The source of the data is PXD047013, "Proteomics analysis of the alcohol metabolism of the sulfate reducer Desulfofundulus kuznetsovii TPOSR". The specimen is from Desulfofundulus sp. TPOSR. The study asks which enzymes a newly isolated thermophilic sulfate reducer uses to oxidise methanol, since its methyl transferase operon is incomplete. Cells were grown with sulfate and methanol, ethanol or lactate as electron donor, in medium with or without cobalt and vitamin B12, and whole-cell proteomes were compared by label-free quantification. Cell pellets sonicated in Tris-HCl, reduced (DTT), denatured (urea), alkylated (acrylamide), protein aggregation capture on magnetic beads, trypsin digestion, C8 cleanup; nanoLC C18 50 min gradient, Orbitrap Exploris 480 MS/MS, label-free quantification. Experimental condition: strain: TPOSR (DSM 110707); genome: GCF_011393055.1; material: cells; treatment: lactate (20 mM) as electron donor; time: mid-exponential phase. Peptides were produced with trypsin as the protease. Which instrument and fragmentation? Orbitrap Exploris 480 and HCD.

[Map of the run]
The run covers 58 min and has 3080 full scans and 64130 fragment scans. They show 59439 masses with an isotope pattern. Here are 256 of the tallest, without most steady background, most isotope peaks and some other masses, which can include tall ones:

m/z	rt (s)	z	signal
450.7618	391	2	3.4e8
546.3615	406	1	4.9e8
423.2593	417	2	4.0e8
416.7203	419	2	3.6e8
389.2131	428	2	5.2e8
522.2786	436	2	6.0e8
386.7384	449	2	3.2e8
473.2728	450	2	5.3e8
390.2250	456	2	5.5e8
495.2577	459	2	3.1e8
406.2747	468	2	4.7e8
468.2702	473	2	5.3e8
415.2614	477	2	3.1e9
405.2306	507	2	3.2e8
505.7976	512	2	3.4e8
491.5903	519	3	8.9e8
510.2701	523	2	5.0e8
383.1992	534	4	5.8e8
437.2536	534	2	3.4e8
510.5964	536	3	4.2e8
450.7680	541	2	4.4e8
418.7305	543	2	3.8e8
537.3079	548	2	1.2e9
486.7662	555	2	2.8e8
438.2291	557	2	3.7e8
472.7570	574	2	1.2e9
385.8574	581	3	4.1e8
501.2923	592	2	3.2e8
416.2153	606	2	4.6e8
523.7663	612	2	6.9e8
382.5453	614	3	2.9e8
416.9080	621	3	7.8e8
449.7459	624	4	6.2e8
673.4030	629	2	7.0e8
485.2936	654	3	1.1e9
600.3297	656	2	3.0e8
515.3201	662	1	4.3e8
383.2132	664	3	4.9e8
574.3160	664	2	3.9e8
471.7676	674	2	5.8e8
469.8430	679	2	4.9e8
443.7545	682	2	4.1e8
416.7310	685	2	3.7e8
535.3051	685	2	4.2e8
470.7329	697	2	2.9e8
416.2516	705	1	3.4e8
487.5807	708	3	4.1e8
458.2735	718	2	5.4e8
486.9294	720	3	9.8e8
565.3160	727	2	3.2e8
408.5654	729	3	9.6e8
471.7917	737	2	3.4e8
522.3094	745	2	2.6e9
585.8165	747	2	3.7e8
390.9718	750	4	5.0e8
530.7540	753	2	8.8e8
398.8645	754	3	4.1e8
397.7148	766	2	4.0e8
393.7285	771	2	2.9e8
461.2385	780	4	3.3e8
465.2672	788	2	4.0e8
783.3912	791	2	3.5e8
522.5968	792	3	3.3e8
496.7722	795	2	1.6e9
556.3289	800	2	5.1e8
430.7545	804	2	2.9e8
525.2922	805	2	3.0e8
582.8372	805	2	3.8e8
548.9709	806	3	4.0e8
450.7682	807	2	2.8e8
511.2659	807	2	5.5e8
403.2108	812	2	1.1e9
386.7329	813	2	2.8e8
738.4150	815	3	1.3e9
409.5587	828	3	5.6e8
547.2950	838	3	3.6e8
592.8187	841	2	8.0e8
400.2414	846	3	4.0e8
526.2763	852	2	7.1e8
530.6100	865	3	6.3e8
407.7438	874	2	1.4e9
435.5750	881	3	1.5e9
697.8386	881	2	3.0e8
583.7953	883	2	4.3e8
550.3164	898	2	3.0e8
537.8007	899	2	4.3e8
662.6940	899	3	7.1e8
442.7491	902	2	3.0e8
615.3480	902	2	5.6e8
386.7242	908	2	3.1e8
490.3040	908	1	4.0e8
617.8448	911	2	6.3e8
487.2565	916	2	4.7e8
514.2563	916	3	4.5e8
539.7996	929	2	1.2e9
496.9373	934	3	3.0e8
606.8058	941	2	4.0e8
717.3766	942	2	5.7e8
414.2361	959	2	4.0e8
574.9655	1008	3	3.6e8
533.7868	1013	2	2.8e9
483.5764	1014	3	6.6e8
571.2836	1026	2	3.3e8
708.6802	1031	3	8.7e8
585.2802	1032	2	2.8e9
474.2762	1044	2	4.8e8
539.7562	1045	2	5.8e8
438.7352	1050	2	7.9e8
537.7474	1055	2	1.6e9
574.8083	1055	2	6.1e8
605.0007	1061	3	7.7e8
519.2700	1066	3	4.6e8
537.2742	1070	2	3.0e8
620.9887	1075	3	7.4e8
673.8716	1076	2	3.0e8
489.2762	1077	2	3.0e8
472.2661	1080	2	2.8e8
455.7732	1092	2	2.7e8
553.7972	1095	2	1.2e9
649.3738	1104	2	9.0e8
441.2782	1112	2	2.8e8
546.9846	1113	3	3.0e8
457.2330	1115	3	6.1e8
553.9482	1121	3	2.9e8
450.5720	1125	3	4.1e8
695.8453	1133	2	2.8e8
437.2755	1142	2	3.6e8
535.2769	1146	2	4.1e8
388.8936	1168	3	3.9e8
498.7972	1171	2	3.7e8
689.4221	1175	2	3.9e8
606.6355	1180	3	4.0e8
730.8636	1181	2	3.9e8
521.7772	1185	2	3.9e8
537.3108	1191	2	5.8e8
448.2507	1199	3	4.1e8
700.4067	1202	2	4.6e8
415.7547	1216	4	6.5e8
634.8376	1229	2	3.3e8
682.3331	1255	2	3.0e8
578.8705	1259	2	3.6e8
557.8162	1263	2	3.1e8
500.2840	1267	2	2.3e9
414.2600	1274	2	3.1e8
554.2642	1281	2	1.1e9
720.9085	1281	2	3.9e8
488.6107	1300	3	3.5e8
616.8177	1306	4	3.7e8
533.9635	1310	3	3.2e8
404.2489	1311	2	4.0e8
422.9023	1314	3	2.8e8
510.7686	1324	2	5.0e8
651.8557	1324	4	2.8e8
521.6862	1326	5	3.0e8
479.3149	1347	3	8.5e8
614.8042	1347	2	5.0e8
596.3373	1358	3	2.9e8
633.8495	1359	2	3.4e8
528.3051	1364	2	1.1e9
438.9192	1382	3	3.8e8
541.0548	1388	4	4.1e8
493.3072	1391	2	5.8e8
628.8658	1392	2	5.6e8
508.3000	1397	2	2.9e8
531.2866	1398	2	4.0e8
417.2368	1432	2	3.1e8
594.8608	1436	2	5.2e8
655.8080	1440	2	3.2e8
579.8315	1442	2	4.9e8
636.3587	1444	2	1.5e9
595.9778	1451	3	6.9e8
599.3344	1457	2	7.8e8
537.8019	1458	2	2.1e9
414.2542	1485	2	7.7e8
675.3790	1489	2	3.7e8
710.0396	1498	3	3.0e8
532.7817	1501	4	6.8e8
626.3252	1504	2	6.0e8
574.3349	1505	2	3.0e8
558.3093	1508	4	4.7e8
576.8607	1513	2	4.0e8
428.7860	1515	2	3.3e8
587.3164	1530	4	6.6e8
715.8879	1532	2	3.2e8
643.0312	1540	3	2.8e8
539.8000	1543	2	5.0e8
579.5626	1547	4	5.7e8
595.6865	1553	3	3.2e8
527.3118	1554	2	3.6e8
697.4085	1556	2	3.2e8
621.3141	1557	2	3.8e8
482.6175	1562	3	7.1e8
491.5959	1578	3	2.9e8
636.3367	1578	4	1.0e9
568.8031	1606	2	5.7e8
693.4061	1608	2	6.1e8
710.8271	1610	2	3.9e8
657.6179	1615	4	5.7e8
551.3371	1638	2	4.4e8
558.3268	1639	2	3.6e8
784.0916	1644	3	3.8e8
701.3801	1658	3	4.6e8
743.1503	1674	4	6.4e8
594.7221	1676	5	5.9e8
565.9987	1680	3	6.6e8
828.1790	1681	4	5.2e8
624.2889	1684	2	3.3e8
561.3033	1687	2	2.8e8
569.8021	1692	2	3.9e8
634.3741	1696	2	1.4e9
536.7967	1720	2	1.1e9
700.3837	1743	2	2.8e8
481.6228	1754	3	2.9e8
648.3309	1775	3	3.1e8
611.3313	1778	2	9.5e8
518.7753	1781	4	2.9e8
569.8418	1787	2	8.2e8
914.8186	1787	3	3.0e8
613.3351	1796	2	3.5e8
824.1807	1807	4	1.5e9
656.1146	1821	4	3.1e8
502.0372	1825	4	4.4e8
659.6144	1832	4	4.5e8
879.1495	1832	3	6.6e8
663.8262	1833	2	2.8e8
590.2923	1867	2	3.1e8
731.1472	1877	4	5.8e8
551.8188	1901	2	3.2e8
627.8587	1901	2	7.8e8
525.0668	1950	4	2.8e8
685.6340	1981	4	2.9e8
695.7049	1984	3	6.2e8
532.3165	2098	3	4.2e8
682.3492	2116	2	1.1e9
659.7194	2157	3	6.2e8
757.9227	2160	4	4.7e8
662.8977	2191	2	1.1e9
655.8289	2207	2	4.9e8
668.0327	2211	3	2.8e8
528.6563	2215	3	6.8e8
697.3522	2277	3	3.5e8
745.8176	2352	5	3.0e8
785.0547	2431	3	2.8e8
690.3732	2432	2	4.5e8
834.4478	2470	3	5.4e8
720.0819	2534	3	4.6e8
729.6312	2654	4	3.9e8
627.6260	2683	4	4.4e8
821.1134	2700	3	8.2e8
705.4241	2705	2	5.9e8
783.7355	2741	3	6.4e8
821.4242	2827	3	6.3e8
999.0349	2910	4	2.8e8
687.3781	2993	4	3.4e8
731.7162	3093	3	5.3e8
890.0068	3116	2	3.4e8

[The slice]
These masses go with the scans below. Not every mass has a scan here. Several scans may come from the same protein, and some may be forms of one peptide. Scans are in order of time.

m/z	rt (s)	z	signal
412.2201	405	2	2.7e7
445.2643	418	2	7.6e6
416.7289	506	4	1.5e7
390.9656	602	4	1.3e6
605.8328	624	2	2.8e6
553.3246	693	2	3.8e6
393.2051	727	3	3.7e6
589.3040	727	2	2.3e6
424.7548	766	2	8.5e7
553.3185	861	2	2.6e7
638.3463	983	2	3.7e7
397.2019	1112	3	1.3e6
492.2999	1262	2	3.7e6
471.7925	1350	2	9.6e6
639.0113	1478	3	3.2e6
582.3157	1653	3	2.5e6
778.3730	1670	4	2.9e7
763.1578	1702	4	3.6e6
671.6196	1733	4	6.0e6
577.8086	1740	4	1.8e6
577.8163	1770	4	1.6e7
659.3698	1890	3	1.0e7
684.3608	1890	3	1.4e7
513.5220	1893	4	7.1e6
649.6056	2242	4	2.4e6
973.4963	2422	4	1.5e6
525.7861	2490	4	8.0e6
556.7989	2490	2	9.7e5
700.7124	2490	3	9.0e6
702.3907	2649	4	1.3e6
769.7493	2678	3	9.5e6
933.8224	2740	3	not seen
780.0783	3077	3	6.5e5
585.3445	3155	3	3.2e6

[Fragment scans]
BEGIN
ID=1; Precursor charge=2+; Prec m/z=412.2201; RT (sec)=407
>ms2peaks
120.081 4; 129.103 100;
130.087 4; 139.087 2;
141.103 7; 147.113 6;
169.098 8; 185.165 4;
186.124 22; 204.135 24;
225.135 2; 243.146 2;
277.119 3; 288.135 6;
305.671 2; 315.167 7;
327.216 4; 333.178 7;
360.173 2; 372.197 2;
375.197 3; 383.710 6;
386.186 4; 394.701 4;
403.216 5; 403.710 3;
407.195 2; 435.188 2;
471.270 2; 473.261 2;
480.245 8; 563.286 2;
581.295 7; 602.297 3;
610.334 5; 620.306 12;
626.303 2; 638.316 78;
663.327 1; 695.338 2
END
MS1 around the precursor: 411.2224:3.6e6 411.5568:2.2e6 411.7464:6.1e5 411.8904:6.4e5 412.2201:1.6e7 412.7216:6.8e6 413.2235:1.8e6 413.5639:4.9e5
First choice: GKGTFEGK
Reliability: 0.99
Alternatives: n/a
From: Succinate--CoA ligase [ADP-forming] subunit alpha (sucD, A0A1M6BJV2, Desulfofundulus thermosubterraneus)
Marked peaks:
120.081 immonium F
129.103 y(1)-H2O
130.087 y(1)-NH3
147.113 y(1)
169.098 b(2)-NH3
186.124 b(2)
204.135 y(2)
225.135 b(3)-H2O
243.146 b(3)
277.119 internal-FE
315.167 y(3)-H2O
333.178 y(3)
375.197 y(7)-NH3++
383.710 y(7)++
403.216 precursor-H2O++
403.710 precursor-NH3++
435.188 internal-GTFE
480.245 y(4)
563.286 y(5)-H2O
581.295 y(5)
602.297 b(6)-H2O
620.306 b(6)
638.316 y(6)

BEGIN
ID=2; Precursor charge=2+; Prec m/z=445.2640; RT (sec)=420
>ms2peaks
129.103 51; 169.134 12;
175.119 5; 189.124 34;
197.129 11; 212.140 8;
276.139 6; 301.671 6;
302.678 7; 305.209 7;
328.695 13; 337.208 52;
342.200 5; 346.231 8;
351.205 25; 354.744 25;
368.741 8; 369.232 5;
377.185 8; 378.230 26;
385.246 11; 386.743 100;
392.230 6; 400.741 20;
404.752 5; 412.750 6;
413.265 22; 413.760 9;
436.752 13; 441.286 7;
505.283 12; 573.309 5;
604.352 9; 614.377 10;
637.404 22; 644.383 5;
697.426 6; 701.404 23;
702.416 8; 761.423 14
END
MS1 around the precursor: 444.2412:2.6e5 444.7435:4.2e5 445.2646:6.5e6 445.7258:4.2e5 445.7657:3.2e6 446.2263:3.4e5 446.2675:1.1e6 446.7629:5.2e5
First choice: KM[+15.9949]TKPVVA
Reliability: 0.99
Alternatives: n/a
From: Succinate--CoA ligase [ADP-forming] subunit alpha (sucD, A0A1M6BJV2, Desulfofundulus thermosubterraneus)
Marked peaks:
189.124 y(2)
212.140 b(2)-CH4SO
276.139 b(2)
301.671 b(5)++
342.200 b(6)-H2O++
351.205 b(6)++
377.185 b(3)
385.246 y(4)
392.230 b(7)-NH3++
400.741 b(7)++
413.265 precursor-CH4SO++
436.752 precursor-NH3++
441.286 b(4)-CH4SO
505.283 b(4)
637.404 b(6)-CH4SO
697.426 y(7)-CH4SO
701.404 b(6)
761.423 y(7)

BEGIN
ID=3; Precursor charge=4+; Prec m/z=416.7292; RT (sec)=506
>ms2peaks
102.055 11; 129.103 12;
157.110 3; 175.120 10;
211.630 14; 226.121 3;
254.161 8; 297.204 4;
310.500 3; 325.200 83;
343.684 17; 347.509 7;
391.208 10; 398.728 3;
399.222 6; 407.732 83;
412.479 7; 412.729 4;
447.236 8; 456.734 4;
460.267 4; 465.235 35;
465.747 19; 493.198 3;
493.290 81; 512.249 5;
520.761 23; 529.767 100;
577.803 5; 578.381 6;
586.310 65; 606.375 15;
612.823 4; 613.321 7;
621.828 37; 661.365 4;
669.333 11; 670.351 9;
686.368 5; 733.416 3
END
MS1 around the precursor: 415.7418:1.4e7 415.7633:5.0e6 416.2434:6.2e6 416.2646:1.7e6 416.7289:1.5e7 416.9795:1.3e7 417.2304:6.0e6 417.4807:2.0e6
First choice: unknown

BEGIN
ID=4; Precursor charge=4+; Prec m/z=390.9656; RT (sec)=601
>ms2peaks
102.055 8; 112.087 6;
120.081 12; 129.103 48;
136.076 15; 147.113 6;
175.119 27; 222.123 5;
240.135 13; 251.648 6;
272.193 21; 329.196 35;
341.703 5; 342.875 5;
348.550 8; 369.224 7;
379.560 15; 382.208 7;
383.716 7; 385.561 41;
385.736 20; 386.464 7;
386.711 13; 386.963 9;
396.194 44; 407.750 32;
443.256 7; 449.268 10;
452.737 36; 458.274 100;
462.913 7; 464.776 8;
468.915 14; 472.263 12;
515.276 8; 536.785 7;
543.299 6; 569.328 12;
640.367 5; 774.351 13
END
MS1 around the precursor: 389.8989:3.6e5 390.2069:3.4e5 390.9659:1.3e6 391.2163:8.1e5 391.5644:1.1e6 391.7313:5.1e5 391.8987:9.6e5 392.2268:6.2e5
First choice: ARRYEDLPASARR
Reliability: 0.90
Alternatives: n/a
From: Adenylosuccinate synthetase (purA, A0A1M6D4E7, Desulfofundulus thermosubterraneus)
Marked peaks:
102.055 immonium E
112.087 immonium R-NH3
136.076 immonium Y
175.119 y(1)
329.196 y(6)++
385.736 y(7)++
386.464 precursor-H2O++++
386.711 precursor-NH3++++
386.963 precursor-NH3++++ isotope
396.194 b(6)++
443.256 y(8)++
452.737 b(7)++
462.913 b(12)+++
472.263 y(4)-NH3
536.785 b(9)++
543.299 y(5)-NH3
774.351 b(6)-NH3

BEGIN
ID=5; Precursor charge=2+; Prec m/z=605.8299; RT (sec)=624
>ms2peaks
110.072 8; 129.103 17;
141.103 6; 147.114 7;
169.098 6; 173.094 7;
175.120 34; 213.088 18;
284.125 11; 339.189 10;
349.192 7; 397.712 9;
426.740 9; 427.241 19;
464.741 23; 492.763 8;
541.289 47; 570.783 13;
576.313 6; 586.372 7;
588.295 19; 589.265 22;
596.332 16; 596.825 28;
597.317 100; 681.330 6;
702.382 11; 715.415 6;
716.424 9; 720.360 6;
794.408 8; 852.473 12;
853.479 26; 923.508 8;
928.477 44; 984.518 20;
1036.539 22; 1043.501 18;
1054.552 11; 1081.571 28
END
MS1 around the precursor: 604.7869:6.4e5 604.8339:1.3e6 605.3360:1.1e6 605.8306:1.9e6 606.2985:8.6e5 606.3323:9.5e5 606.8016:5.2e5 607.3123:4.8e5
First choice: RMGHAGAIIER
Reliability: 0.99
Alternatives: n/a
From: Succinate--CoA ligase [ADP-forming] subunit alpha (sucD, A0A1M6BJV2, Desulfofundulus thermosubterraneus)
Marked peaks:
110.072 immonium H
175.120 y(1)
397.712 b(8)++
596.825 precursor-H2O++
597.317 precursor-NH3++
681.330 b(7)
794.408 b(8)
923.508 y(9)
1036.539 b(10)
1054.552 y(10)

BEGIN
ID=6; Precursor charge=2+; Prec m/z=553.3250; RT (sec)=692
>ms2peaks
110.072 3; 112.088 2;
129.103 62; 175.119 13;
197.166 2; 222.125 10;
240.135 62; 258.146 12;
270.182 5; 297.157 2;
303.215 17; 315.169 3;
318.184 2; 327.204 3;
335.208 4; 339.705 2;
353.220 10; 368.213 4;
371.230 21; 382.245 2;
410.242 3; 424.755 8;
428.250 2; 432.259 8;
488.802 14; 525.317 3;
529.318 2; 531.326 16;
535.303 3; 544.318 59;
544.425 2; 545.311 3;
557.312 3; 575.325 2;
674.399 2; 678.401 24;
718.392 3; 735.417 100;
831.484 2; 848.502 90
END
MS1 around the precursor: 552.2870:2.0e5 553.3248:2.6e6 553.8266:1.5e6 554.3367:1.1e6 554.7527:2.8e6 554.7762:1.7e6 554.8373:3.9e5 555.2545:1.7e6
First choice: EKIGFVEKR
Reliability: 0.99
Alternatives: n/a
From: AAA domain-containing protein (SAMN02745219_02353, A0A1M6IJX8, Desulfofundulus thermosubterraneus)
Marked peaks:
112.088 immonium R-NH3
175.119 y(1)
240.135 b(2)-H2O
258.146 b(2)
303.215 y(2)
318.184 internal-IGF
339.705 y(5)++
353.220 b(3)-H2O
368.213 y(6)++
371.230 b(3)
410.242 b(4)-H2O
424.755 y(7)++
428.250 b(4)
432.259 y(3)
488.802 y(8)++
531.326 y(4)
544.318 precursor-H2O++
557.312 b(5)-H2O
575.325 b(5)
678.401 y(5)
718.392 y(6)-NH3
735.417 y(6)
831.484 y(7)-NH3
848.502 y(7)

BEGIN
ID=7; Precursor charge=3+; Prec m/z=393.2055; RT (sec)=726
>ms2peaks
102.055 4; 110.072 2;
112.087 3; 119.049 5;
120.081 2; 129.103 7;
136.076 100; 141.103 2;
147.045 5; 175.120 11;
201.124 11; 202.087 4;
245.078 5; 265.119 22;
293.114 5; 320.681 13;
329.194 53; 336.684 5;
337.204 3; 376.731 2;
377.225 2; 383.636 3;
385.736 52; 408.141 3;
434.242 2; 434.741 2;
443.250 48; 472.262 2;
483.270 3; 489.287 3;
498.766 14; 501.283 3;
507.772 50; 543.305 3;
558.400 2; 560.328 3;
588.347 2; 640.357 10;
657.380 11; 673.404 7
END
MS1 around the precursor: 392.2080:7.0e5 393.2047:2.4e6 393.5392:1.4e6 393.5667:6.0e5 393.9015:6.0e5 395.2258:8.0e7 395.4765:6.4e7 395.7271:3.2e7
Compared with scan 4, this peptide measures about 383.24 Da lighter. The peaks in common include scan 4's y(1), y(6)++, y(7)++ and y(8)++.
First choice: YEDLPASARR
Reliability: 0.99
Alternatives: n/a
From: Adenylosuccinate synthetase (purA, A0A1M6D4E7, Desulfofundulus thermosubterraneus)
Marked peaks:
102.055 immonium E
112.087 immonium R-NH3
136.076 immonium Y
175.120 y(1)
245.078 internal-ED
265.119 a(2)
293.114 b(2)
320.681 y(6)-NH3++
329.194 y(6)++
376.731 y(7)-H2O++
377.225 y(7)-NH3++
385.736 y(7)++
408.141 b(3)
434.242 y(8)-H2O++
434.741 y(8)-NH3++
443.250 y(8)++
472.262 y(4)-NH3
483.270 internal-PASAR
489.287 y(4)
498.766 y(9)-H2O++
507.772 y(9)++
543.305 y(5)-NH3
560.328 y(5)
640.357 y(6)-NH3
657.380 y(6)

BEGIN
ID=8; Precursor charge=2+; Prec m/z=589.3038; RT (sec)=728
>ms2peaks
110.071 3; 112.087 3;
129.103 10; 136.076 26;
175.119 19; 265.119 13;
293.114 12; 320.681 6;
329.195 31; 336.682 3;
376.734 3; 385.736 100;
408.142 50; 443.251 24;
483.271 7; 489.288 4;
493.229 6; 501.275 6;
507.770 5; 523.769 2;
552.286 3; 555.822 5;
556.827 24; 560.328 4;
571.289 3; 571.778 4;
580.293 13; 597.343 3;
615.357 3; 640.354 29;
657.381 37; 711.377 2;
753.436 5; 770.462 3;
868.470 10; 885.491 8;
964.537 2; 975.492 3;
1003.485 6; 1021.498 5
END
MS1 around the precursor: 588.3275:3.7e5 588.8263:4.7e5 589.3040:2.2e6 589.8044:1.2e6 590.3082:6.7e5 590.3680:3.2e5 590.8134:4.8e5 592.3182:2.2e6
The same neutral mass as scan 7, in a different charge state and at about the same time. Recurring here: that scan's y(1), y(4), y(5), y(6), y(6)++, y(7)++, y(8)++ and y(9)++.
First choice: YEDLPASARR
Reliability: 0.99
Alternatives: n/a
From: Adenylosuccinate synthetase (purA, A0A1M6D4E7, Desulfofundulus thermosubterraneus)
Marked peaks:
112.087 immonium R-NH3
136.076 immonium Y
175.119 y(1)
265.119 a(2)
293.114 b(2)
320.681 y(6)-NH3++
329.195 y(6)++
376.734 y(7)-H2O++
385.736 y(7)++
408.142 b(3)
443.251 y(8)++
483.271 internal-PASAR
489.288 y(4)
507.770 y(9)++
560.328 y(5)
580.293 precursor-H2O++
640.354 y(6)-NH3
657.381 y(6)
753.436 y(7)-NH3
770.462 y(7)
868.470 y(8)-NH3
885.491 y(8)
975.492 a(9)
1003.485 b(9)

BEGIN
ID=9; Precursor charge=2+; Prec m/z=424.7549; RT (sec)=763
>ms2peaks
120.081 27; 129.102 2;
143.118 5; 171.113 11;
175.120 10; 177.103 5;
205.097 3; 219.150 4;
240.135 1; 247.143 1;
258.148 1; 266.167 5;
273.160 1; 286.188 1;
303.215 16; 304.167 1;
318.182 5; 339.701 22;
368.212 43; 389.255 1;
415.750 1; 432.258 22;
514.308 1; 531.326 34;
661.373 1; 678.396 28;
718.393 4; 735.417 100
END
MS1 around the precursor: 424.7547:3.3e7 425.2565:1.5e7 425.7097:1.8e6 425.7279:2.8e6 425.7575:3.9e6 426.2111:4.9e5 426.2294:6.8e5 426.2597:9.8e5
Against scan 6, the neutral mass is about 257.14 Da lighter. The peaks in common include that scan's y(1), y(2), y(3), y(4), y(5), y(5)++, y(6) and y(6)++. Moved by the same mass: scan 6's b(4) to 171.113 (b(2) here), b(5) to 318.182 (b(3) here).
First choice: IGFVEKR
Reliability: 0.99
Alternatives: n/a
From: AAA domain-containing protein (SAMN02745219_02353, A0A1M6IJX8, Desulfofundulus thermosubterraneus)
Marked peaks:
120.081 immonium F
143.118 a(2)
171.113 b(2)
175.120 y(1)
177.103 internal-GF-CO
205.097 internal-GF
219.150 internal-FV-CO
247.143 internal-FV
266.167 y(4)++
286.188 y(2)-NH3
303.215 y(2)
304.167 internal-GFV
318.182 b(3)
339.701 y(5)++
368.212 y(6)++
415.750 precursor-H2O++
432.258 y(3)
531.326 y(4)
661.373 y(5)-NH3
678.396 y(5)
718.393 y(6)-NH3
735.417 y(6)

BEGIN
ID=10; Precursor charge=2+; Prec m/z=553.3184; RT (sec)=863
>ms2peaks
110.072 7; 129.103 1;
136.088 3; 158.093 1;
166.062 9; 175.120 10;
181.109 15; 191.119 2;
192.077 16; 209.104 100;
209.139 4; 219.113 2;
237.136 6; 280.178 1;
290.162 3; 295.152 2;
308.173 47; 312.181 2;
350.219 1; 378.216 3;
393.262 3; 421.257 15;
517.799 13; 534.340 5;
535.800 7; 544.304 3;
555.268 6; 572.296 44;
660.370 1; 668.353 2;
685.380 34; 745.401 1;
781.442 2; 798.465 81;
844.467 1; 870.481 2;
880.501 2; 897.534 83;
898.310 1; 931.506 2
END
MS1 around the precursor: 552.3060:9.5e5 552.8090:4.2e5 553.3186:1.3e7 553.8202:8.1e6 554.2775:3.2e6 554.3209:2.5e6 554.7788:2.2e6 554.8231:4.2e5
First choice: AHVILPYHR
Reliability: 0.99
Alternatives: n/a
From: Adenylosuccinate synthetase (purA, A0A1M6D4E7, Desulfofundulus thermosubterraneus)
Marked peaks:
110.072 immonium H
158.093 y(1)-NH3
175.120 y(1)
181.109 a(2)
209.104 b(2)
209.139 internal-HV-CO
237.136 internal-HV
280.178 a(3)
290.162 b(3)-H2O
295.152 y(2)-NH3
308.173 b(3)
312.181 y(2)
350.219 internal-HVI
393.262 a(4)
421.257 b(4)
517.799 y(8)++
534.340 b(5)
555.268 y(4)-NH3
572.296 y(4)
668.353 y(5)-NH3
685.380 y(5)
781.442 y(6)-NH3
798.465 y(6)
880.501 y(7)-NH3
897.534 y(7)

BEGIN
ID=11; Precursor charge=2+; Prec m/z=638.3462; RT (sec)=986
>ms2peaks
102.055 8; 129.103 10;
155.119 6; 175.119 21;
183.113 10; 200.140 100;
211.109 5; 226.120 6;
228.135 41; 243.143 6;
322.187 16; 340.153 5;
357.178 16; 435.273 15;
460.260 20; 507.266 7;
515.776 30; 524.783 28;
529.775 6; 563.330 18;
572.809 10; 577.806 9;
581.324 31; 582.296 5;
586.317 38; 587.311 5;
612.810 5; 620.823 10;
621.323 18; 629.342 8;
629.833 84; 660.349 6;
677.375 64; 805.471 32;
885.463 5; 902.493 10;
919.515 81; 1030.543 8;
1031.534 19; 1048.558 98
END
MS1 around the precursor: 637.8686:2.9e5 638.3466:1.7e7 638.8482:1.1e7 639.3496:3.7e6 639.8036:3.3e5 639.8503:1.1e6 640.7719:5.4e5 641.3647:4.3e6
First choice: NLENKNQLFR
Reliability: 0.99
Alternatives: n/a
From: Adenylosuccinate synthetase (purA, A0A1M6D4E7, Desulfofundulus thermosubterraneus)
Marked peaks:
102.055 immonium E
175.119 y(1)
200.140 a(2)
211.109 b(2)-NH3
228.135 b(2)
322.187 y(2)
340.153 b(3)-NH3
357.178 b(3)
435.273 y(3)
460.260 y(7)++
515.776 y(8)-H2O++
524.783 y(8)++
563.330 y(4)
572.809 y(9)-NH3++
581.324 y(9)++
582.296 b(5)-NH3
629.342 precursor-H2O++
629.833 precursor-NH3++
660.349 y(5)-NH3
677.375 y(5)
805.471 y(6)
902.493 y(7)-NH3
919.515 y(7)
1030.543 y(8)-H2O
1031.534 y(8)-NH3
1048.558 y(8)

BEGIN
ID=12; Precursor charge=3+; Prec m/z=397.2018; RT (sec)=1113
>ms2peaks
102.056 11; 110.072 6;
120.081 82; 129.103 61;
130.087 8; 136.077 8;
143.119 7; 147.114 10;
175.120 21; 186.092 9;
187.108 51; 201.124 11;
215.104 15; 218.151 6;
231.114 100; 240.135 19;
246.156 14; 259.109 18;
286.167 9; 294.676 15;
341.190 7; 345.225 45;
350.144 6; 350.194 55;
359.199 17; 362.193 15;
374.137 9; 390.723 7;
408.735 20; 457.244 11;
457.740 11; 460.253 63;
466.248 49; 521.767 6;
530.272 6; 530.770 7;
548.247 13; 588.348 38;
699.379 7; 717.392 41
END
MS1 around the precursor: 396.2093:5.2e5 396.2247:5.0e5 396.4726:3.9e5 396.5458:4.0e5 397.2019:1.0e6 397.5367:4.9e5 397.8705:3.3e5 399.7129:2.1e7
First choice: EFD[-18.0106]VEKDGIR
Reliability: 0.55
Alternatives: E[-18.0106]FDVEKDGIR, probability 0.35
From: AAA domain-containing protein (SAMN02745219_02353, A0A1M6IJX8, Desulfofundulus thermosubterraneus)
Marked peaks, assuming the first:
102.056 a(1)
120.081 immonium F
175.120 y(1)
259.109 b(2)-H2O
286.167 y(5)-NH3++
294.676 y(5)++
345.225 y(3)
350.194 y(6)-H2O++
359.199 y(6)++
374.137 b(3)
408.735 y(7)++
457.244 y(8)++
460.253 y(4)
521.767 y(9)-H2O++
588.348 y(5)
699.379 y(6)-H2O
717.392 y(6)

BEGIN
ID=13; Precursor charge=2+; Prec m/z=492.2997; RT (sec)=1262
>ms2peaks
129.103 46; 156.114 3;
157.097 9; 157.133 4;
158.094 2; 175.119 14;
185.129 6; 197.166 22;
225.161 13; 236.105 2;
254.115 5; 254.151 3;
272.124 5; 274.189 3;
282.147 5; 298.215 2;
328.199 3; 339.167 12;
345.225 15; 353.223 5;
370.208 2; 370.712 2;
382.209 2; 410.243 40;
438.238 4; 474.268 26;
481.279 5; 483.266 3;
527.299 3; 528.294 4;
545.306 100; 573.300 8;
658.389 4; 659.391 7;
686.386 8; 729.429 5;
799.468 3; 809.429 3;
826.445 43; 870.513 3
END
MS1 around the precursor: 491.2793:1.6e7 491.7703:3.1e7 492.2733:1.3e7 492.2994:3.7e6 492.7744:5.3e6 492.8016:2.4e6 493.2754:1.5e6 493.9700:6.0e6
First choice: IAILGGPGTGK
Reliability: 0.90
Alternatives: n/a
From: AAA domain-containing protein (SAMN02745219_02353, A0A1M6IJX8, Desulfofundulus thermosubterraneus)
Marked peaks:
129.103 y(1)-H2O
157.133 a(2)
185.129 b(2)
298.215 b(3)
573.300 y(7)
686.386 y(8)
799.468 y(9)
870.513 y(10)

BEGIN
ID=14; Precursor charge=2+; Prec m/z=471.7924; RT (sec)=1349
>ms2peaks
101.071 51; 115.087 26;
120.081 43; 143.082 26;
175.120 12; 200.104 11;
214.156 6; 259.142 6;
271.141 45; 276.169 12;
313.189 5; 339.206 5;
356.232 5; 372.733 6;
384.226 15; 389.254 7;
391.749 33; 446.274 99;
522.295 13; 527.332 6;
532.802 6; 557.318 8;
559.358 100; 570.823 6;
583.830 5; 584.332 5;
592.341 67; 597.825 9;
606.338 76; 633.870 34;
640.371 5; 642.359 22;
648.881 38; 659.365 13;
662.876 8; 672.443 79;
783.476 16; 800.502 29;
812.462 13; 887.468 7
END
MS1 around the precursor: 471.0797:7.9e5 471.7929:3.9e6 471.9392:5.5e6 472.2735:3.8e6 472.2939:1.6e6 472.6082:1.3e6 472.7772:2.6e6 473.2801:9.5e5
First choice: AAQLLGITR
Reliability: 0.99
Alternatives: n/a
From: Stage 0 sporulation protein A homolog (SAMN02745219_00277, A0A1M6B257, Desulfofundulus thermosubterraneus)
Marked peaks:
101.071 immonium Q
115.087 a(2)
143.082 b(2)
175.120 y(1)
200.104 internal-AQ
259.142 y(2)-NH3
271.141 b(3)
276.169 y(2)
313.189 internal-AQL
356.232 a(4)
384.226 b(4)
389.254 y(3)
391.749 y(7)-H2O++
446.274 y(4)
559.358 y(5)
672.443 y(6)
783.476 y(7)-NH3
800.502 y(7)

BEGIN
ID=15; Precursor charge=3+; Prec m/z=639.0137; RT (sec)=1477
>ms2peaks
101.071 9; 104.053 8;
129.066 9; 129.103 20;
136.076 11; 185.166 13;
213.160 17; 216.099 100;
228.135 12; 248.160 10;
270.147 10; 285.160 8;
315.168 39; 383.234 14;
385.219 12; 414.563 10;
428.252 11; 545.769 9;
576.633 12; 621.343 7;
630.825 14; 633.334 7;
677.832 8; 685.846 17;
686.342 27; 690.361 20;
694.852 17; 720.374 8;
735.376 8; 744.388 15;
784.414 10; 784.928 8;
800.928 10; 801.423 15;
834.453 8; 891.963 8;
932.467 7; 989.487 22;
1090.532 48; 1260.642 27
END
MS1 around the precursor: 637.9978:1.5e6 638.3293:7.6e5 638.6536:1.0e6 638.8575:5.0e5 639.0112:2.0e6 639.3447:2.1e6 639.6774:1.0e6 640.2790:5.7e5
First choice: TNVLVQGITGNQGTFHTK
Reliability: 0.90
Alternatives: n/a
From: Succinate--CoA ligase [ADP-forming] subunit alpha (sucD, A0A1M6BJV2, Desulfofundulus thermosubterraneus)
Marked peaks:
101.071 immonium Q
129.103 y(1)-H2O
185.166 internal-VL-CO
213.160 internal-VL
216.099 b(2)
228.135 internal-VQ
248.160 y(2)
315.168 b(3)
385.219 y(3)
428.252 b(4)
545.769 y(10)++
630.825 y(12)++
633.334 y(5)
685.846 y(13)-H2O++
686.342 y(13)-NH3++
690.361 y(6)
694.852 y(13)++
735.376 y(14)-H2O++
744.388 y(14)++
800.928 y(15)++
801.423 y(15)++ isotope
932.467 y(8)
989.487 y(9)
1090.532 y(10)
1260.642 y(12)

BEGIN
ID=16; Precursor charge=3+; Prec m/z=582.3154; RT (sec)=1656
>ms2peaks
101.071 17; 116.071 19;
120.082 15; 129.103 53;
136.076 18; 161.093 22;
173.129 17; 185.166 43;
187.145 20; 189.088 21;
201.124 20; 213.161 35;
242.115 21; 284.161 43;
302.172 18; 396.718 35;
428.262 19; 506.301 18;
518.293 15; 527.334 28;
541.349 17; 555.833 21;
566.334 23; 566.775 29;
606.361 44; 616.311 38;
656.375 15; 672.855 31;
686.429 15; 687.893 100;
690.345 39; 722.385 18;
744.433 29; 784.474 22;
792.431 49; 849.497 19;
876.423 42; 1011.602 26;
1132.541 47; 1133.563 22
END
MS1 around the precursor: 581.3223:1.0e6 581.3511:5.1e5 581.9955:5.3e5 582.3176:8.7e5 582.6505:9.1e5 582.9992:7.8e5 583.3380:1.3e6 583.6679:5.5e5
First choice: STLVLVGAQWGDEGKGK
Reliability: 0.99
Alternatives: n/a
From: Adenylosuccinate synthetase (purA, A0A1M6D4E7, Desulfofundulus thermosubterraneus)
Marked peaks:
101.071 immonium Q
129.103 y(1)-H2O
161.093 a(2)
189.088 b(2)
284.161 b(3)-H2O
302.172 b(3)
518.293 y(5)
566.775 y(11)++
616.311 y(12)++
672.855 y(13)++
690.345 y(7)
722.385 y(14)++
876.423 y(8)
1132.541 y(11)

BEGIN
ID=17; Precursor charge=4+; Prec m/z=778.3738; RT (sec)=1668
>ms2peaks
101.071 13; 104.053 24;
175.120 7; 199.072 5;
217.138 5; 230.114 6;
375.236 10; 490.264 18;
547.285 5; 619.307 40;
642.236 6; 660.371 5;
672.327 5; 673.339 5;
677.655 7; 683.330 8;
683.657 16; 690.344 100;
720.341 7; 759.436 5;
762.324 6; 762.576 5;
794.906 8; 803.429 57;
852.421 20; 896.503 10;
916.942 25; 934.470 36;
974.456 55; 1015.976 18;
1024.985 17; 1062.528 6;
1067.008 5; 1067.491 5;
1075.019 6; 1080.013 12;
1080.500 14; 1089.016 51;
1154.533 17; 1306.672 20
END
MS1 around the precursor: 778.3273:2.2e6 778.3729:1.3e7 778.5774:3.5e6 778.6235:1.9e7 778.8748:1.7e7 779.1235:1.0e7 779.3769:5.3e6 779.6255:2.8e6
First choice: unidentified

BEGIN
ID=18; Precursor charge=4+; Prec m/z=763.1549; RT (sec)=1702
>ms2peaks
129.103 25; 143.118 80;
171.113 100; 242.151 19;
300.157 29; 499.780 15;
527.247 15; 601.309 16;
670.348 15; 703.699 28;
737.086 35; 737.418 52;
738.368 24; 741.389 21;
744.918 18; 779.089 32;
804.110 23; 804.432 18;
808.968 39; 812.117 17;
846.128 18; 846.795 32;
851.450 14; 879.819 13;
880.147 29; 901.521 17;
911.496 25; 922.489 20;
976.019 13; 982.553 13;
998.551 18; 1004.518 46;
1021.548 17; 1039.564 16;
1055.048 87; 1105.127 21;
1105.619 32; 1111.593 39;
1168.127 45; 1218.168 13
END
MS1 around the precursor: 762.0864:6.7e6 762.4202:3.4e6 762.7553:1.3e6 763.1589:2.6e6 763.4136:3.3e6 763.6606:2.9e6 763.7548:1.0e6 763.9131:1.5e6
First choice: VAASDATVLITGESGTGKEVAAVAIHQNSPR
Reliability: 0.90
Alternatives: n/a
From: Stage 0 sporulation protein A homolog (SAMN02745219_00277, A0A1M6B257, Desulfofundulus thermosubterraneus)
Marked peaks:
143.118 a(2)
171.113 b(2)
242.151 b(3)
300.157 internal-EVA
601.309 y(5)
703.699 y(21)+++
738.368 y(6)
741.389 y(22)+++
779.089 y(23)+++
812.117 y(24)+++
851.450 y(7)
911.496 y(18)++
922.489 y(8)
976.019 y(19)++
1004.518 y(20)++
1021.548 y(9)
1055.048 y(21)++
1111.593 y(22)++
1168.127 y(23)++

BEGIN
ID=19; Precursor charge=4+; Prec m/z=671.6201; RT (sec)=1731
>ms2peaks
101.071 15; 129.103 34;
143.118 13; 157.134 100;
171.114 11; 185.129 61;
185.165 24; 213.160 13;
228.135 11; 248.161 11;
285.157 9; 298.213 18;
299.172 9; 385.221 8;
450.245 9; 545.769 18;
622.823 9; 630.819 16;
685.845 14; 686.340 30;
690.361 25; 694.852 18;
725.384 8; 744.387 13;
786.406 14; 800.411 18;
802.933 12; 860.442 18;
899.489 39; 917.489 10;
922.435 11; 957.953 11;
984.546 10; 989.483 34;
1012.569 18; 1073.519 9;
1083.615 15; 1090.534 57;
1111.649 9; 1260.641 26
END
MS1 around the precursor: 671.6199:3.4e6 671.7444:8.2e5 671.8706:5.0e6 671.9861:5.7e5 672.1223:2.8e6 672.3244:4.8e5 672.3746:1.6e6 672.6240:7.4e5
Relative to scan 15, the neutral mass is about 768.43 Da heavier. Recurring here: scan 15's y(6), y(9), y(10), y(10)++, y(12), y(12)++, y(13)++ and y(14)++. Shifted by that mass: that scan's b(2) to 984.546 (b(9) here), b(3) to 1083.615 (b(10) here).
First choice: AIIVDEKTNVLVQGITGNQGTFHTK
Reliability: 0.99
Alternatives: n/a
From: Succinate--CoA ligase [ADP-forming] subunit alpha (sucD, A0A1M6BJV2, Desulfofundulus thermosubterraneus)
Marked peaks:
101.071 immonium Q
129.103 y(1)-H2O
143.118 internal-GI-CO
157.134 a(2)
171.114 internal-GI
185.129 b(2)
185.165 internal-IV-CO
213.160 internal-IV
228.135 internal-VQ
248.161 y(2)
285.157 internal-VQG
298.213 b(3)
299.172 internal-QGI
385.221 y(3)
545.769 y(10)++
630.819 y(12)++
685.845 y(13)-H2O++
686.340 y(13)-NH3++
690.361 y(6)
694.852 y(13)++
744.387 y(14)++
800.411 y(7)-H2O
984.546 b(9)
989.483 y(9)
1073.519 y(10)-NH3
1083.615 b(10)
1090.534 y(10)
1260.641 y(12)

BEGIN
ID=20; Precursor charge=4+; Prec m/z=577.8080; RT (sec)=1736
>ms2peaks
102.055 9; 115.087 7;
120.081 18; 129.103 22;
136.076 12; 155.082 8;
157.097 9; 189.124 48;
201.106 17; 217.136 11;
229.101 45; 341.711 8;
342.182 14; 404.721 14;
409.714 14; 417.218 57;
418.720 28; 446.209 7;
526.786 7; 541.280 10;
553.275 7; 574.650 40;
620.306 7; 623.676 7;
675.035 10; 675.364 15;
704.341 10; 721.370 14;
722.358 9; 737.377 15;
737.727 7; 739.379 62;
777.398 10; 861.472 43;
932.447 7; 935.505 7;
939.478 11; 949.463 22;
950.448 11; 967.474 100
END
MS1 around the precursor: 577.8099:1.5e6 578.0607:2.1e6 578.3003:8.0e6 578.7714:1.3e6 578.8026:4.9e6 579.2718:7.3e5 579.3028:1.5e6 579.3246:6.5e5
First choice: VGEGPFPTELKDALGDHIRTR
Reliability: 0.90
Alternatives: n/a
From: Adenylosuccinate synthetase (purA, A0A1M6D4E7, Desulfofundulus thermosubterraneus)
Marked peaks:
102.055 immonium E
120.081 immonium F
129.103 a(2)
157.097 b(2)
341.711 y(5)++
342.182 internal-PFP
574.650 y(15)+++
623.676 y(16)+++
675.035 y(18)+++
675.364 y(18)+++ isotope
861.472 y(15)++

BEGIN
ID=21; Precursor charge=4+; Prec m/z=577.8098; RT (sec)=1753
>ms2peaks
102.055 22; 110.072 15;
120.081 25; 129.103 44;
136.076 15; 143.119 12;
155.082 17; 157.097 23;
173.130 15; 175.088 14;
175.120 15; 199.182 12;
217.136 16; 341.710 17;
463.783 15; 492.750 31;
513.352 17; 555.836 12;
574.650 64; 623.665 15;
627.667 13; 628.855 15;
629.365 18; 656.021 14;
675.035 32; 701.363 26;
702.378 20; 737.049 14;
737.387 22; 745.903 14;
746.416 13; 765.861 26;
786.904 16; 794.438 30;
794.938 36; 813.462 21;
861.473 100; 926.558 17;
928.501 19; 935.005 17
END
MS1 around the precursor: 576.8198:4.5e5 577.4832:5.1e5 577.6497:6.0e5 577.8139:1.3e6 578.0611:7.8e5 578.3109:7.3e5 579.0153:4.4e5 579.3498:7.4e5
The same precursor as scan 20 and at about the same time. Shared peaks include that scan's b(2), y(5)++, y(15)++, y(15)+++, y(16)+++ and y(18)+++.
First choice: VGEGPFPTELKDALGDHIRTR
Reliability: 0.90
Alternatives: n/a
From: Adenylosuccinate synthetase (purA, A0A1M6D4E7, Desulfofundulus thermosubterraneus)
Marked peaks:
102.055 immonium E
110.072 immonium H
120.081 immonium F
129.103 a(2)
155.082 internal-GP
157.097 b(2)
175.120 y(1)
341.710 y(5)++
574.650 y(15)+++
623.665 y(16)+++
656.021 y(17)+++
675.035 y(18)+++
737.049 y(20)+++
737.387 y(20)+++ isotope
861.473 y(15)++
935.005 y(16)++

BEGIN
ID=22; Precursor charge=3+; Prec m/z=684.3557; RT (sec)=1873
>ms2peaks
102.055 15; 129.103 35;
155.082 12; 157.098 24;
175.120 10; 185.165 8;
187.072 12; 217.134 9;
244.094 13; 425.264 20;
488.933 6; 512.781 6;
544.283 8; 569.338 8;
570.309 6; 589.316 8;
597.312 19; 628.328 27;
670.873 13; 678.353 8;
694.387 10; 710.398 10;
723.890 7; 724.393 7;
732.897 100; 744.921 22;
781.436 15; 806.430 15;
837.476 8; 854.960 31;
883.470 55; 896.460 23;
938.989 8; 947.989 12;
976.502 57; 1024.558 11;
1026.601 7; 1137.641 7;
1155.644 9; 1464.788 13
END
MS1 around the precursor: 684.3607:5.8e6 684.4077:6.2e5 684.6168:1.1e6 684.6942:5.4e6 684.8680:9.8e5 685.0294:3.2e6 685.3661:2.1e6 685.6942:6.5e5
Against scan 20, the neutral mass is about 257.16 Da lighter. Shared peaks include that scan's b(2). Moved by the same mass, divided by the ion's charge: scan 20's y(15)++ to 732.897 (y(13)++ here), y(18)+++ to 589.316 (y(16)+++ here).
First choice: VGEGPFPTELKDALGDHIR
Reliability: 0.90
Alternatives: n/a
From: Adenylosuccinate synthetase (purA, A0A1M6D4E7, Desulfofundulus thermosubterraneus)
Marked peaks:
102.055 immonium E
129.103 a(2)
155.082 internal-GP
157.098 b(2)
175.120 y(1)
187.072 internal-GE
244.094 internal-GEG
425.264 y(3)
512.781 y(9)++
589.316 y(16)+++
597.312 y(5)
678.353 precursor-H2O+++
710.398 y(6)
723.890 y(13)-H2O++
724.393 y(13)-H2O++ isotope
732.897 y(13)++
781.436 y(7)
806.430 y(14)++
854.960 y(15)++
883.470 y(16)++
896.460 y(8)
947.989 y(17)++
976.502 y(18)++
1024.558 y(9)
1137.641 y(10)
1464.788 y(13)

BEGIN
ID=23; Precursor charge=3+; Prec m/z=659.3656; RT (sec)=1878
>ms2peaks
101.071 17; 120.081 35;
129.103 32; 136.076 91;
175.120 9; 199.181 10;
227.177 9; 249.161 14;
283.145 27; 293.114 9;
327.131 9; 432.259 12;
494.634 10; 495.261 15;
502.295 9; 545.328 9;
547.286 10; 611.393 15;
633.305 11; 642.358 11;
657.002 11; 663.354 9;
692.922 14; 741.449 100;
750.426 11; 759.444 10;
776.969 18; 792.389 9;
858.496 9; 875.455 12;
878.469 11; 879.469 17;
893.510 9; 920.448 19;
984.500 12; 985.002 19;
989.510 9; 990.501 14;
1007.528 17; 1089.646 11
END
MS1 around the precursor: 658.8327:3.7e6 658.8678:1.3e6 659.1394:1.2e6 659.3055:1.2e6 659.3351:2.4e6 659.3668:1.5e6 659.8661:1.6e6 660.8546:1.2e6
First choice: unknown

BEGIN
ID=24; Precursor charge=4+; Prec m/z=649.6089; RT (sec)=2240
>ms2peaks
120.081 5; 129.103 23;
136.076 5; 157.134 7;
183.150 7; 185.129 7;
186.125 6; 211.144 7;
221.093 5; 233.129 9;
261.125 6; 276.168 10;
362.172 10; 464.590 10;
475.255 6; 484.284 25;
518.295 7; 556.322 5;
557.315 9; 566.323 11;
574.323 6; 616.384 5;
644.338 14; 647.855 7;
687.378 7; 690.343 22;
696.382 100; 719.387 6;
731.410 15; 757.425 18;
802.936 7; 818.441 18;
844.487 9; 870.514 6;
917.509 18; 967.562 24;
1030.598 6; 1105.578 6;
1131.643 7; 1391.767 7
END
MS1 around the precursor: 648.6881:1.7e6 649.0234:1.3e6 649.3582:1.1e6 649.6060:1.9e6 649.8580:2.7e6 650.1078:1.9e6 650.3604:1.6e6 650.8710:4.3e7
First choice: IKNFLDIM[+15.9949]NVPYTIVKGDLETR
Reliability: 0.90
Alternatives: n/a
From: AAA domain-containing protein (SAMN02745219_02353, A0A1M6IJX8, Desulfofundulus thermosubterraneus)
Marked peaks:
120.081 immonium F
136.076 immonium Y
186.125 internal-KG
233.129 internal-PY-CO
261.125 internal-PY
276.168 y(2)
362.172 internal-PYT
464.590 y(12)+++
475.255 internal-PYTI
518.295 y(4)
557.315 y(10)-H2O++
566.323 y(10)++
574.323 internal-PYTIV
616.384 b(5)
647.855 y(11)++
687.378 y(12)-H2O++
690.343 y(6)
696.382 y(12)++
731.410 b(6)
802.936 y(14)++
818.441 y(7)
844.487 b(7)
917.509 y(8)
1030.598 y(9)
1105.578 b(9)
1131.643 y(10)
1391.767 y(12)

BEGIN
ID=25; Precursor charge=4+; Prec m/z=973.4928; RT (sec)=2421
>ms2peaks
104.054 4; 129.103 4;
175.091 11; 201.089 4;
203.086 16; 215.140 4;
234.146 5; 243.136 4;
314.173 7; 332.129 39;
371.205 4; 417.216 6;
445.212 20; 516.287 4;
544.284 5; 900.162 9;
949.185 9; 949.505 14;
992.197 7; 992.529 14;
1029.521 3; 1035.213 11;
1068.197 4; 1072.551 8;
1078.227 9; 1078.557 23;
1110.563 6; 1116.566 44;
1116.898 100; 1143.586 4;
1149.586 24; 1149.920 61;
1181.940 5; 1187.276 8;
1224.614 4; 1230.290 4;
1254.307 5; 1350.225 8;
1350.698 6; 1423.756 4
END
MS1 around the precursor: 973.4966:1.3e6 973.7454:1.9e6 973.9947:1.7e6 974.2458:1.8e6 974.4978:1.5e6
First choice: MAELVDEEEFPGLLERNLENKNQLFREIYHSK
Reliability: 0.90
Alternatives: n/a
From: Adenylosuccinate synthetase (purA, A0A1M6D4E7, Desulfofundulus thermosubterraneus)
Marked peaks:
104.054 immonium M
129.103 y(1)-H2O
175.091 a(2)
201.089 internal-AE
203.086 b(2)
215.140 internal-EL-CO
234.146 y(2)
243.136 internal-EL
314.173 internal-AEL
332.129 b(3)
371.205 y(3)
417.216 a(4)
445.212 b(4)
516.287 a(5)
544.284 b(5)
900.162 y(22)+++
949.185 y(23)+++
992.197 y(24)+++
992.529 y(24)+++ isotope
1035.213 y(25)+++
1078.227 y(26)+++
1078.557 y(26)+++ isotope
1116.566 y(27)+++
1116.898 y(27)+++ isotope
1149.586 y(28)+++
1149.920 y(28)+++ isotope
1187.276 y(29)+++
1230.290 y(30)+++

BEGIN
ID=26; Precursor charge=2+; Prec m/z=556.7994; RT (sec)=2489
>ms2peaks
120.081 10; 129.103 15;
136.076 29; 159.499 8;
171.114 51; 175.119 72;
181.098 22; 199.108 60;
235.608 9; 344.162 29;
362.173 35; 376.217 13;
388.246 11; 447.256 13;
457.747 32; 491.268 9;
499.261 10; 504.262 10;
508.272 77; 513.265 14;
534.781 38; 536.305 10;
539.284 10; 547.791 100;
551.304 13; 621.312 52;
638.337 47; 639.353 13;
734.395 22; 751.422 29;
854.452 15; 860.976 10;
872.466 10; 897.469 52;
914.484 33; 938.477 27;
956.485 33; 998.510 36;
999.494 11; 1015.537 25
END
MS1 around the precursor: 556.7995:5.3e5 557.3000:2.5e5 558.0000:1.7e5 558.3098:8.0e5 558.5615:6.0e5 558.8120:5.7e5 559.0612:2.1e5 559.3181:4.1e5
First choice: PTYLSYGRR
Reliability: 0.99
Alternatives: n/a
From: Adenylosuccinate synthetase (purA, A0A1M6D4E7, Desulfofundulus thermosubterraneus)
Marked peaks:
136.076 immonium Y
171.114 a(2)
175.119 y(1)
181.098 b(2)-H2O
199.108 b(2)
344.162 b(3)-H2O
362.173 b(3)
376.217 y(6)++
388.246 y(3)
457.747 y(7)++
499.261 y(8)-H2O++
508.272 y(8)++
547.791 precursor-H2O++
551.304 y(4)
621.312 y(5)-NH3
638.337 y(5)
734.395 y(6)-NH3
751.422 y(6)
897.469 y(7)-NH3
914.484 y(7)
938.477 b(8)
998.510 y(8)-NH3
1015.537 y(8)

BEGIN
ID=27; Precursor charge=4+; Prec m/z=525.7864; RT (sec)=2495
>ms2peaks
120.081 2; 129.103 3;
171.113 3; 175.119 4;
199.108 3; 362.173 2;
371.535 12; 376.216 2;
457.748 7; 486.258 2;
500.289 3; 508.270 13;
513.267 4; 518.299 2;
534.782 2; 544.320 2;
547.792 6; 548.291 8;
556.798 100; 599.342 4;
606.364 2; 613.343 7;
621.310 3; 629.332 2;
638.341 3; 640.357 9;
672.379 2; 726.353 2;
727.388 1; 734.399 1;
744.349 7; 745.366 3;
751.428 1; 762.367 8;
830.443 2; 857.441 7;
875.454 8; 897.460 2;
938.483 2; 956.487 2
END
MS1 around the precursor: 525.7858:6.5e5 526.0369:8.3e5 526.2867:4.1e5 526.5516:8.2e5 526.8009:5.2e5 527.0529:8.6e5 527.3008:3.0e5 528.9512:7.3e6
Against scan 26, this peptide measures about 987.53 Da heavier. The two peak together, so the shorter may have broken off the longer in the ion source. The peaks in common include scan 26's y(1), y(5), y(6), y(6)++, y(7)++ and y(8)++.
First choice: EFKLEDILPTYLSYGRR
Reliability: 0.99
Alternatives: n/a
From: Adenylosuccinate synthetase (purA, A0A1M6D4E7, Desulfofundulus thermosubterraneus)
Marked peaks:
120.081 immonium F
171.113 internal-PT-CO
175.119 y(1)
199.108 internal-PT
362.173 internal-PTY
371.535 y(9)+++
376.216 y(6)++
457.748 y(7)++
486.258 b(8)-NH3++
500.289 b(4)-H2O
508.270 y(8)++
518.299 b(4)
534.782 b(9)-NH3++
547.792 y(9)-H2O++
548.291 y(9)-NH3++
556.798 y(9)++
613.343 y(10)++
621.310 y(5)-NH3
629.332 b(5)-H2O
638.341 y(5)
727.388 y(12)++
734.399 y(6)-NH3
751.428 y(6)
762.367 b(6)
857.441 b(7)-H2O
875.454 b(7)
897.460 y(7)-NH3

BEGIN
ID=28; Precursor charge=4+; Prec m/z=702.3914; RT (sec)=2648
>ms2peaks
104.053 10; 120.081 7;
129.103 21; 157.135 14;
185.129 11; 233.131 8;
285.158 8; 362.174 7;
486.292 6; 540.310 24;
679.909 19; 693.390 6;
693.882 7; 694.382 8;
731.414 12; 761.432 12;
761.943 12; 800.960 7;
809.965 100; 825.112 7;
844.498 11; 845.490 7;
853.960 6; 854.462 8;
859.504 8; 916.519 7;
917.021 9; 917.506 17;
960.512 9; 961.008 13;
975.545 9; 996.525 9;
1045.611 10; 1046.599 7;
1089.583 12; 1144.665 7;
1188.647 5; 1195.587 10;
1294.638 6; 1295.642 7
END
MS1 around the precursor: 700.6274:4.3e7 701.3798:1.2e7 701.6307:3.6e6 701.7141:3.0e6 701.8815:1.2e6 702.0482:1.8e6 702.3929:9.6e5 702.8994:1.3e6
First choice: IKNFLDIMNVPYTIVKGDLETRVK
Reliability: 0.90
Alternatives: n/a
From: AAA domain-containing protein (SAMN02745219_02353, A0A1M6IJX8, Desulfofundulus thermosubterraneus)
Marked peaks:
104.053 immonium M
120.081 immonium F
129.103 y(1)-H2O
362.174 internal-PYT
540.310 y(14)+++
679.909 y(12)++
731.414 b(6)
761.432 y(13)++
800.960 y(14)-H2O++
809.965 y(14)++
844.498 b(7)
854.462 b(22)+++
859.504 y(15)++
916.519 y(16)++
917.021 y(16)++ isotope
917.506 y(8)
975.545 b(8)
1045.611 y(9)
1089.583 b(9)
1144.665 y(10)
1188.647 b(10)

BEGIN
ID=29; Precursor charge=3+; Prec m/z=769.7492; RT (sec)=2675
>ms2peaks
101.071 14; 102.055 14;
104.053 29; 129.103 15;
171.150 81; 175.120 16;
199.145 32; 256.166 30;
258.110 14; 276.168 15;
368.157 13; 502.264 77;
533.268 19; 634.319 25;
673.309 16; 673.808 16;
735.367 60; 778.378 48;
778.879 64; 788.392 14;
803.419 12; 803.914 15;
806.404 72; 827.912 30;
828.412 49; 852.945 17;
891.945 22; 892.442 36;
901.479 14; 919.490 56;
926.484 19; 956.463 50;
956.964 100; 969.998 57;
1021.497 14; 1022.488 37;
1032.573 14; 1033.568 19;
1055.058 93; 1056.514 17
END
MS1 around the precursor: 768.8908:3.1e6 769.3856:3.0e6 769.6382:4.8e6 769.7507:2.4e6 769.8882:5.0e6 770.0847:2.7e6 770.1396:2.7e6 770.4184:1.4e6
First choice: VVGLSFVDVLEKFEKDPETR
Reliability: 0.99
Alternatives: n/a
From: Succinate--CoA ligase [ADP-forming] subunit alpha (sucD, A0A1M6BJV2, Desulfofundulus thermosubterraneus)
Marked peaks:
102.055 immonium E
171.150 a(2)
175.120 y(1)
199.145 b(2)
256.166 b(3)
276.168 y(2)
502.264 y(4)
803.419 y(13)++
803.914 y(13)++ isotope
852.945 y(14)++
926.484 y(15)++
969.998 y(16)++
1021.497 y(8)
1055.058 y(18)++

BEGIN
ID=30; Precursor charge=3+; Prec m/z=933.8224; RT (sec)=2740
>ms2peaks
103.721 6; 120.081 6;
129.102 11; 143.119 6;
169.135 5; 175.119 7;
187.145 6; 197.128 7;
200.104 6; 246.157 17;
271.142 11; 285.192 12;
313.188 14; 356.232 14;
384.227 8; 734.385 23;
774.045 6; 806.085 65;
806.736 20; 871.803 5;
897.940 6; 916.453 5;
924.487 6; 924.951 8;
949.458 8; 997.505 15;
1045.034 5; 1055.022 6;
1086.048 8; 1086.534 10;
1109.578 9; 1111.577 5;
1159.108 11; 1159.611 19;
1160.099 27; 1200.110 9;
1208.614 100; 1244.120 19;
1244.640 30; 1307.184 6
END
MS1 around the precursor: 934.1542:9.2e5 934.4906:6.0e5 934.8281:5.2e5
First choice: AAGIAPPLDTVNPDFRDISFLVEDAR
Reliability: 0.90
Alternatives: n/a
From: Citrate lyase subunit beta / citryl-CoA lyase (SAMN02745219_00139, A0A1M6AGQ1, Desulfofundulus thermosubterraneus)
Marked peaks:
120.081 immonium F
175.119 y(1)
200.104 b(3)
246.157 y(2)
285.192 a(4)
313.188 b(4)
356.232 a(5)
384.227 b(5)
734.385 y(12)++
997.505 y(17)++
1055.022 y(18)++
1160.099 y(20)++
1200.110 y(21)-NH3++
1208.614 y(21)++

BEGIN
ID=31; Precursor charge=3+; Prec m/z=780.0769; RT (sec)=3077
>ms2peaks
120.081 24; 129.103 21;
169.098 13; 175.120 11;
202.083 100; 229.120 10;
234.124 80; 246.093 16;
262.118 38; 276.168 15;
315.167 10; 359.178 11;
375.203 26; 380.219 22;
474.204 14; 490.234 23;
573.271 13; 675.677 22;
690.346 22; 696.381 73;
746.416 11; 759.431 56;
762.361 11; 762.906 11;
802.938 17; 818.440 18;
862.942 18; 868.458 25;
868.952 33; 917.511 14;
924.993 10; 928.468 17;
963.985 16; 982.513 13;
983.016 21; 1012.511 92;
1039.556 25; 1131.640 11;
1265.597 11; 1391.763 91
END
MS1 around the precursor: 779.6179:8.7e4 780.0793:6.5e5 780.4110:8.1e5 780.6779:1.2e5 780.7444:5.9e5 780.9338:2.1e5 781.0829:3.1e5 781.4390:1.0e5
Against scan 24, this peptide measures about 257.20 Da lighter. The peaks in common include scan 24's y(2), y(6), y(7), y(8), y(10), y(12), y(12)++ and y(14)++.
First choice: NFLDIMNVPYTIVKGDLETR
Reliability: 0.99
Alternatives: n/a
From: AAA domain-containing protein (SAMN02745219_02353, A0A1M6IJX8, Desulfofundulus thermosubterraneus)
Marked peaks:
120.081 immonium F
175.120 y(1)
229.120 internal-LD
234.124 a(2)
246.093 internal-MN
262.118 b(2)
276.168 y(2)
359.178 internal-IMN
375.203 b(3)
474.204 internal-DIMN
490.234 b(4)
690.346 y(6)
696.381 y(12)++
802.938 y(14)++
818.440 y(7)
868.458 y(15)++
917.511 y(8)
924.993 y(16)++
982.513 y(17)++
983.016 y(17)++ isotope
1131.640 y(10)
1391.763 y(12)

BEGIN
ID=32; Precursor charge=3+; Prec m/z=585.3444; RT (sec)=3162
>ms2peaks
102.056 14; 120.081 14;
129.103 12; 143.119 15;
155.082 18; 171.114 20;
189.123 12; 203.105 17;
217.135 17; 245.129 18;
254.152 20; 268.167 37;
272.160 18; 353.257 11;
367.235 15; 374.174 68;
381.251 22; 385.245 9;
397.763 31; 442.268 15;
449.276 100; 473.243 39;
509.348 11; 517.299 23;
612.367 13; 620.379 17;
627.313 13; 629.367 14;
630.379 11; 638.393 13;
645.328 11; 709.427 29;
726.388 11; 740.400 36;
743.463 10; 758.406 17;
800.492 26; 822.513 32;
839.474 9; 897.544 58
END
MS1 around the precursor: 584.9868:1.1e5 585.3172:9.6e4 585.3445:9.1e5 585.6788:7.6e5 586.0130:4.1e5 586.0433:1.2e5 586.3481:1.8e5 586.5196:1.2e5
First choice: VATLPFEVPGLIKEALG
Reliability: 0.99
Alternatives: n/a
From: Succinate--CoA ligase [ADP-forming] subunit alpha (sucD, A0A1M6BJV2, Desulfofundulus thermosubterraneus)
Marked peaks:
102.056 immonium E
120.081 immonium F
143.119 a(2)
155.082 internal-PG
171.114 b(2)
189.123 y(2)
217.135 internal-PF-CO
245.129 internal-PF
254.152 b(3)-H2O
268.167 internal-PGL
272.160 b(3)
367.235 b(4)-H2O
374.174 internal-PFE
381.251 internal-PGLI
385.245 b(4)
442.268 internal-IKEA
449.276 y(9)++
473.243 internal-PFEV
509.348 internal-PGLIK
517.299 y(5)
612.367 y(6)-H2O
627.313 internal-PFEVPG
629.367 b(6)
630.379 y(6)
740.400 b(7)-H2O
743.463 y(7)
758.406 b(7)
800.492 y(8)
839.474 b(8)-H2O
897.544 y(9)

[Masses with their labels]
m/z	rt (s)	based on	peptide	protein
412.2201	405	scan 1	GKGTFEGK	sucD
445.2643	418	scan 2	KM[+15.9949]TKPVVA	sucD
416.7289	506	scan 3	unlabelled	-
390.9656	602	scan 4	ARRYEDLPASARR	purA
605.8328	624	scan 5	RMGHAGAIIER	sucD
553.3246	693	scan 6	EKIGFVEKR	AAA domain-containing protein (A0A1M6IJX8)
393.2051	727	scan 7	YEDLPASARR	purA
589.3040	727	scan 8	YEDLPASARR	purA
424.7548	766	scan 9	IGFVEKR	AAA domain-containing protein (A0A1M6IJX8)
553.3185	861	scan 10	AHVILPYHR	purA
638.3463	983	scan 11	NLENKNQLFR	purA
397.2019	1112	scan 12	EFD[-18.0106]VEKDGIR (site uncertain)	AAA domain-containing protein (A0A1M6IJX8)
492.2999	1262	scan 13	IAILGGPGTGK	AAA domain-containing protein (A0A1M6IJX8)
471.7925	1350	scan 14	AAQLLGITR	Stage 0 sporulation protein A homolog (A0A1M6B257)
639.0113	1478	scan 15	TNVLVQGITGNQGTFHTK	sucD
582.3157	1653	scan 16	STLVLVGAQWGDEGKGK	purA
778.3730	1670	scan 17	unlabelled	-
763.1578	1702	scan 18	VAASDATVLITGESGTGKEVAAVAIHQNSPR	Stage 0 sporulation protein A homolog (A0A1M6B257)
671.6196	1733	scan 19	AIIVDEKTNVLVQGITGNQGTFHTK	sucD
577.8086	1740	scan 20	VGEGPFPTELKDALGDHIRTR	purA
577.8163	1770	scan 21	VGEGPFPTELKDALGDHIRTR	purA
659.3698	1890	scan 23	unlabelled	-
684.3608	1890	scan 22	VGEGPFPTELKDALGDHIR	purA
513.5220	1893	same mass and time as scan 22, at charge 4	VGEGPFPTELKDALGDHIR	purA
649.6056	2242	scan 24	IKNFLDIM[+15.9949]NVPYTIVKGDLETR	AAA domain-containing protein (A0A1M6IJX8)
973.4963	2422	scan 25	MAELVDEEEFPGLLERNLENKNQLFREIYHSK	purA
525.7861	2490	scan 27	EFKLEDILPTYLSYGRR	purA
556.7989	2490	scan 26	PTYLSYGRR	purA
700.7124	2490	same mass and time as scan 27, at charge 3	EFKLEDILPTYLSYGRR	purA
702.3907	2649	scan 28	IKNFLDIMNVPYTIVKGDLETRVK	AAA domain-containing protein (A0A1M6IJX8)
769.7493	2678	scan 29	VVGLSFVDVLEKFEKDPETR	sucD
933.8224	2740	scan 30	AAGIAPPLDTVNPDFRDISFLVEDAR	Citrate lyase subunit beta / citryl-CoA lyase (A0A1M6AGQ1)
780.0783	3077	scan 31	NFLDIMNVPYTIVKGDLETR	AAA domain-containing protein (A0A1M6IJX8)
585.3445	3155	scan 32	VATLPFEVPGLIKEALG	sucD

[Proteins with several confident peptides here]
- Scans 1, 2, 5, 15, 19, 29 and 32: 7 peptides of Succinate--CoA ligase [ADP-forming] subunit alpha (sucD, A0A1M6BJV2, Desulfofundulus thermosubterraneus). These scans cover residues 2-26, 183-202, 224-231, 243-261 and 272-288 of its 288 residues.
- Scans 4, 7, 8, 10, 11, 16, 20, 21, 22, 25, 26 and 27: 10 peptides of Adenylosuccinate synthetase (purA, A0A1M6D4E7, Desulfofundulus thermosubterraneus). These scans cover residues 2-18, 102-110, 147-195, 272-292 and 383-395 of its 427 residues.
- Scans 6, 9, 12, 13, 24, 28 and 31: 7 peptides of AAA domain-containing protein (SAMN02745219_02353, A0A1M6IJX8, Desulfofundulus thermosubterraneus). These scans cover residues 10-20, 131-140, 154-177 and 181-189 of its 209 residues.
- Scans 14 and 18: 2 peptides of Stage 0 sporulation protein A homolog (SAMN02745219_00277, A0A1M6B257, Desulfofundulus thermosubterraneus). These scans cover residues 158-188 and 427-435 of its 450 residues.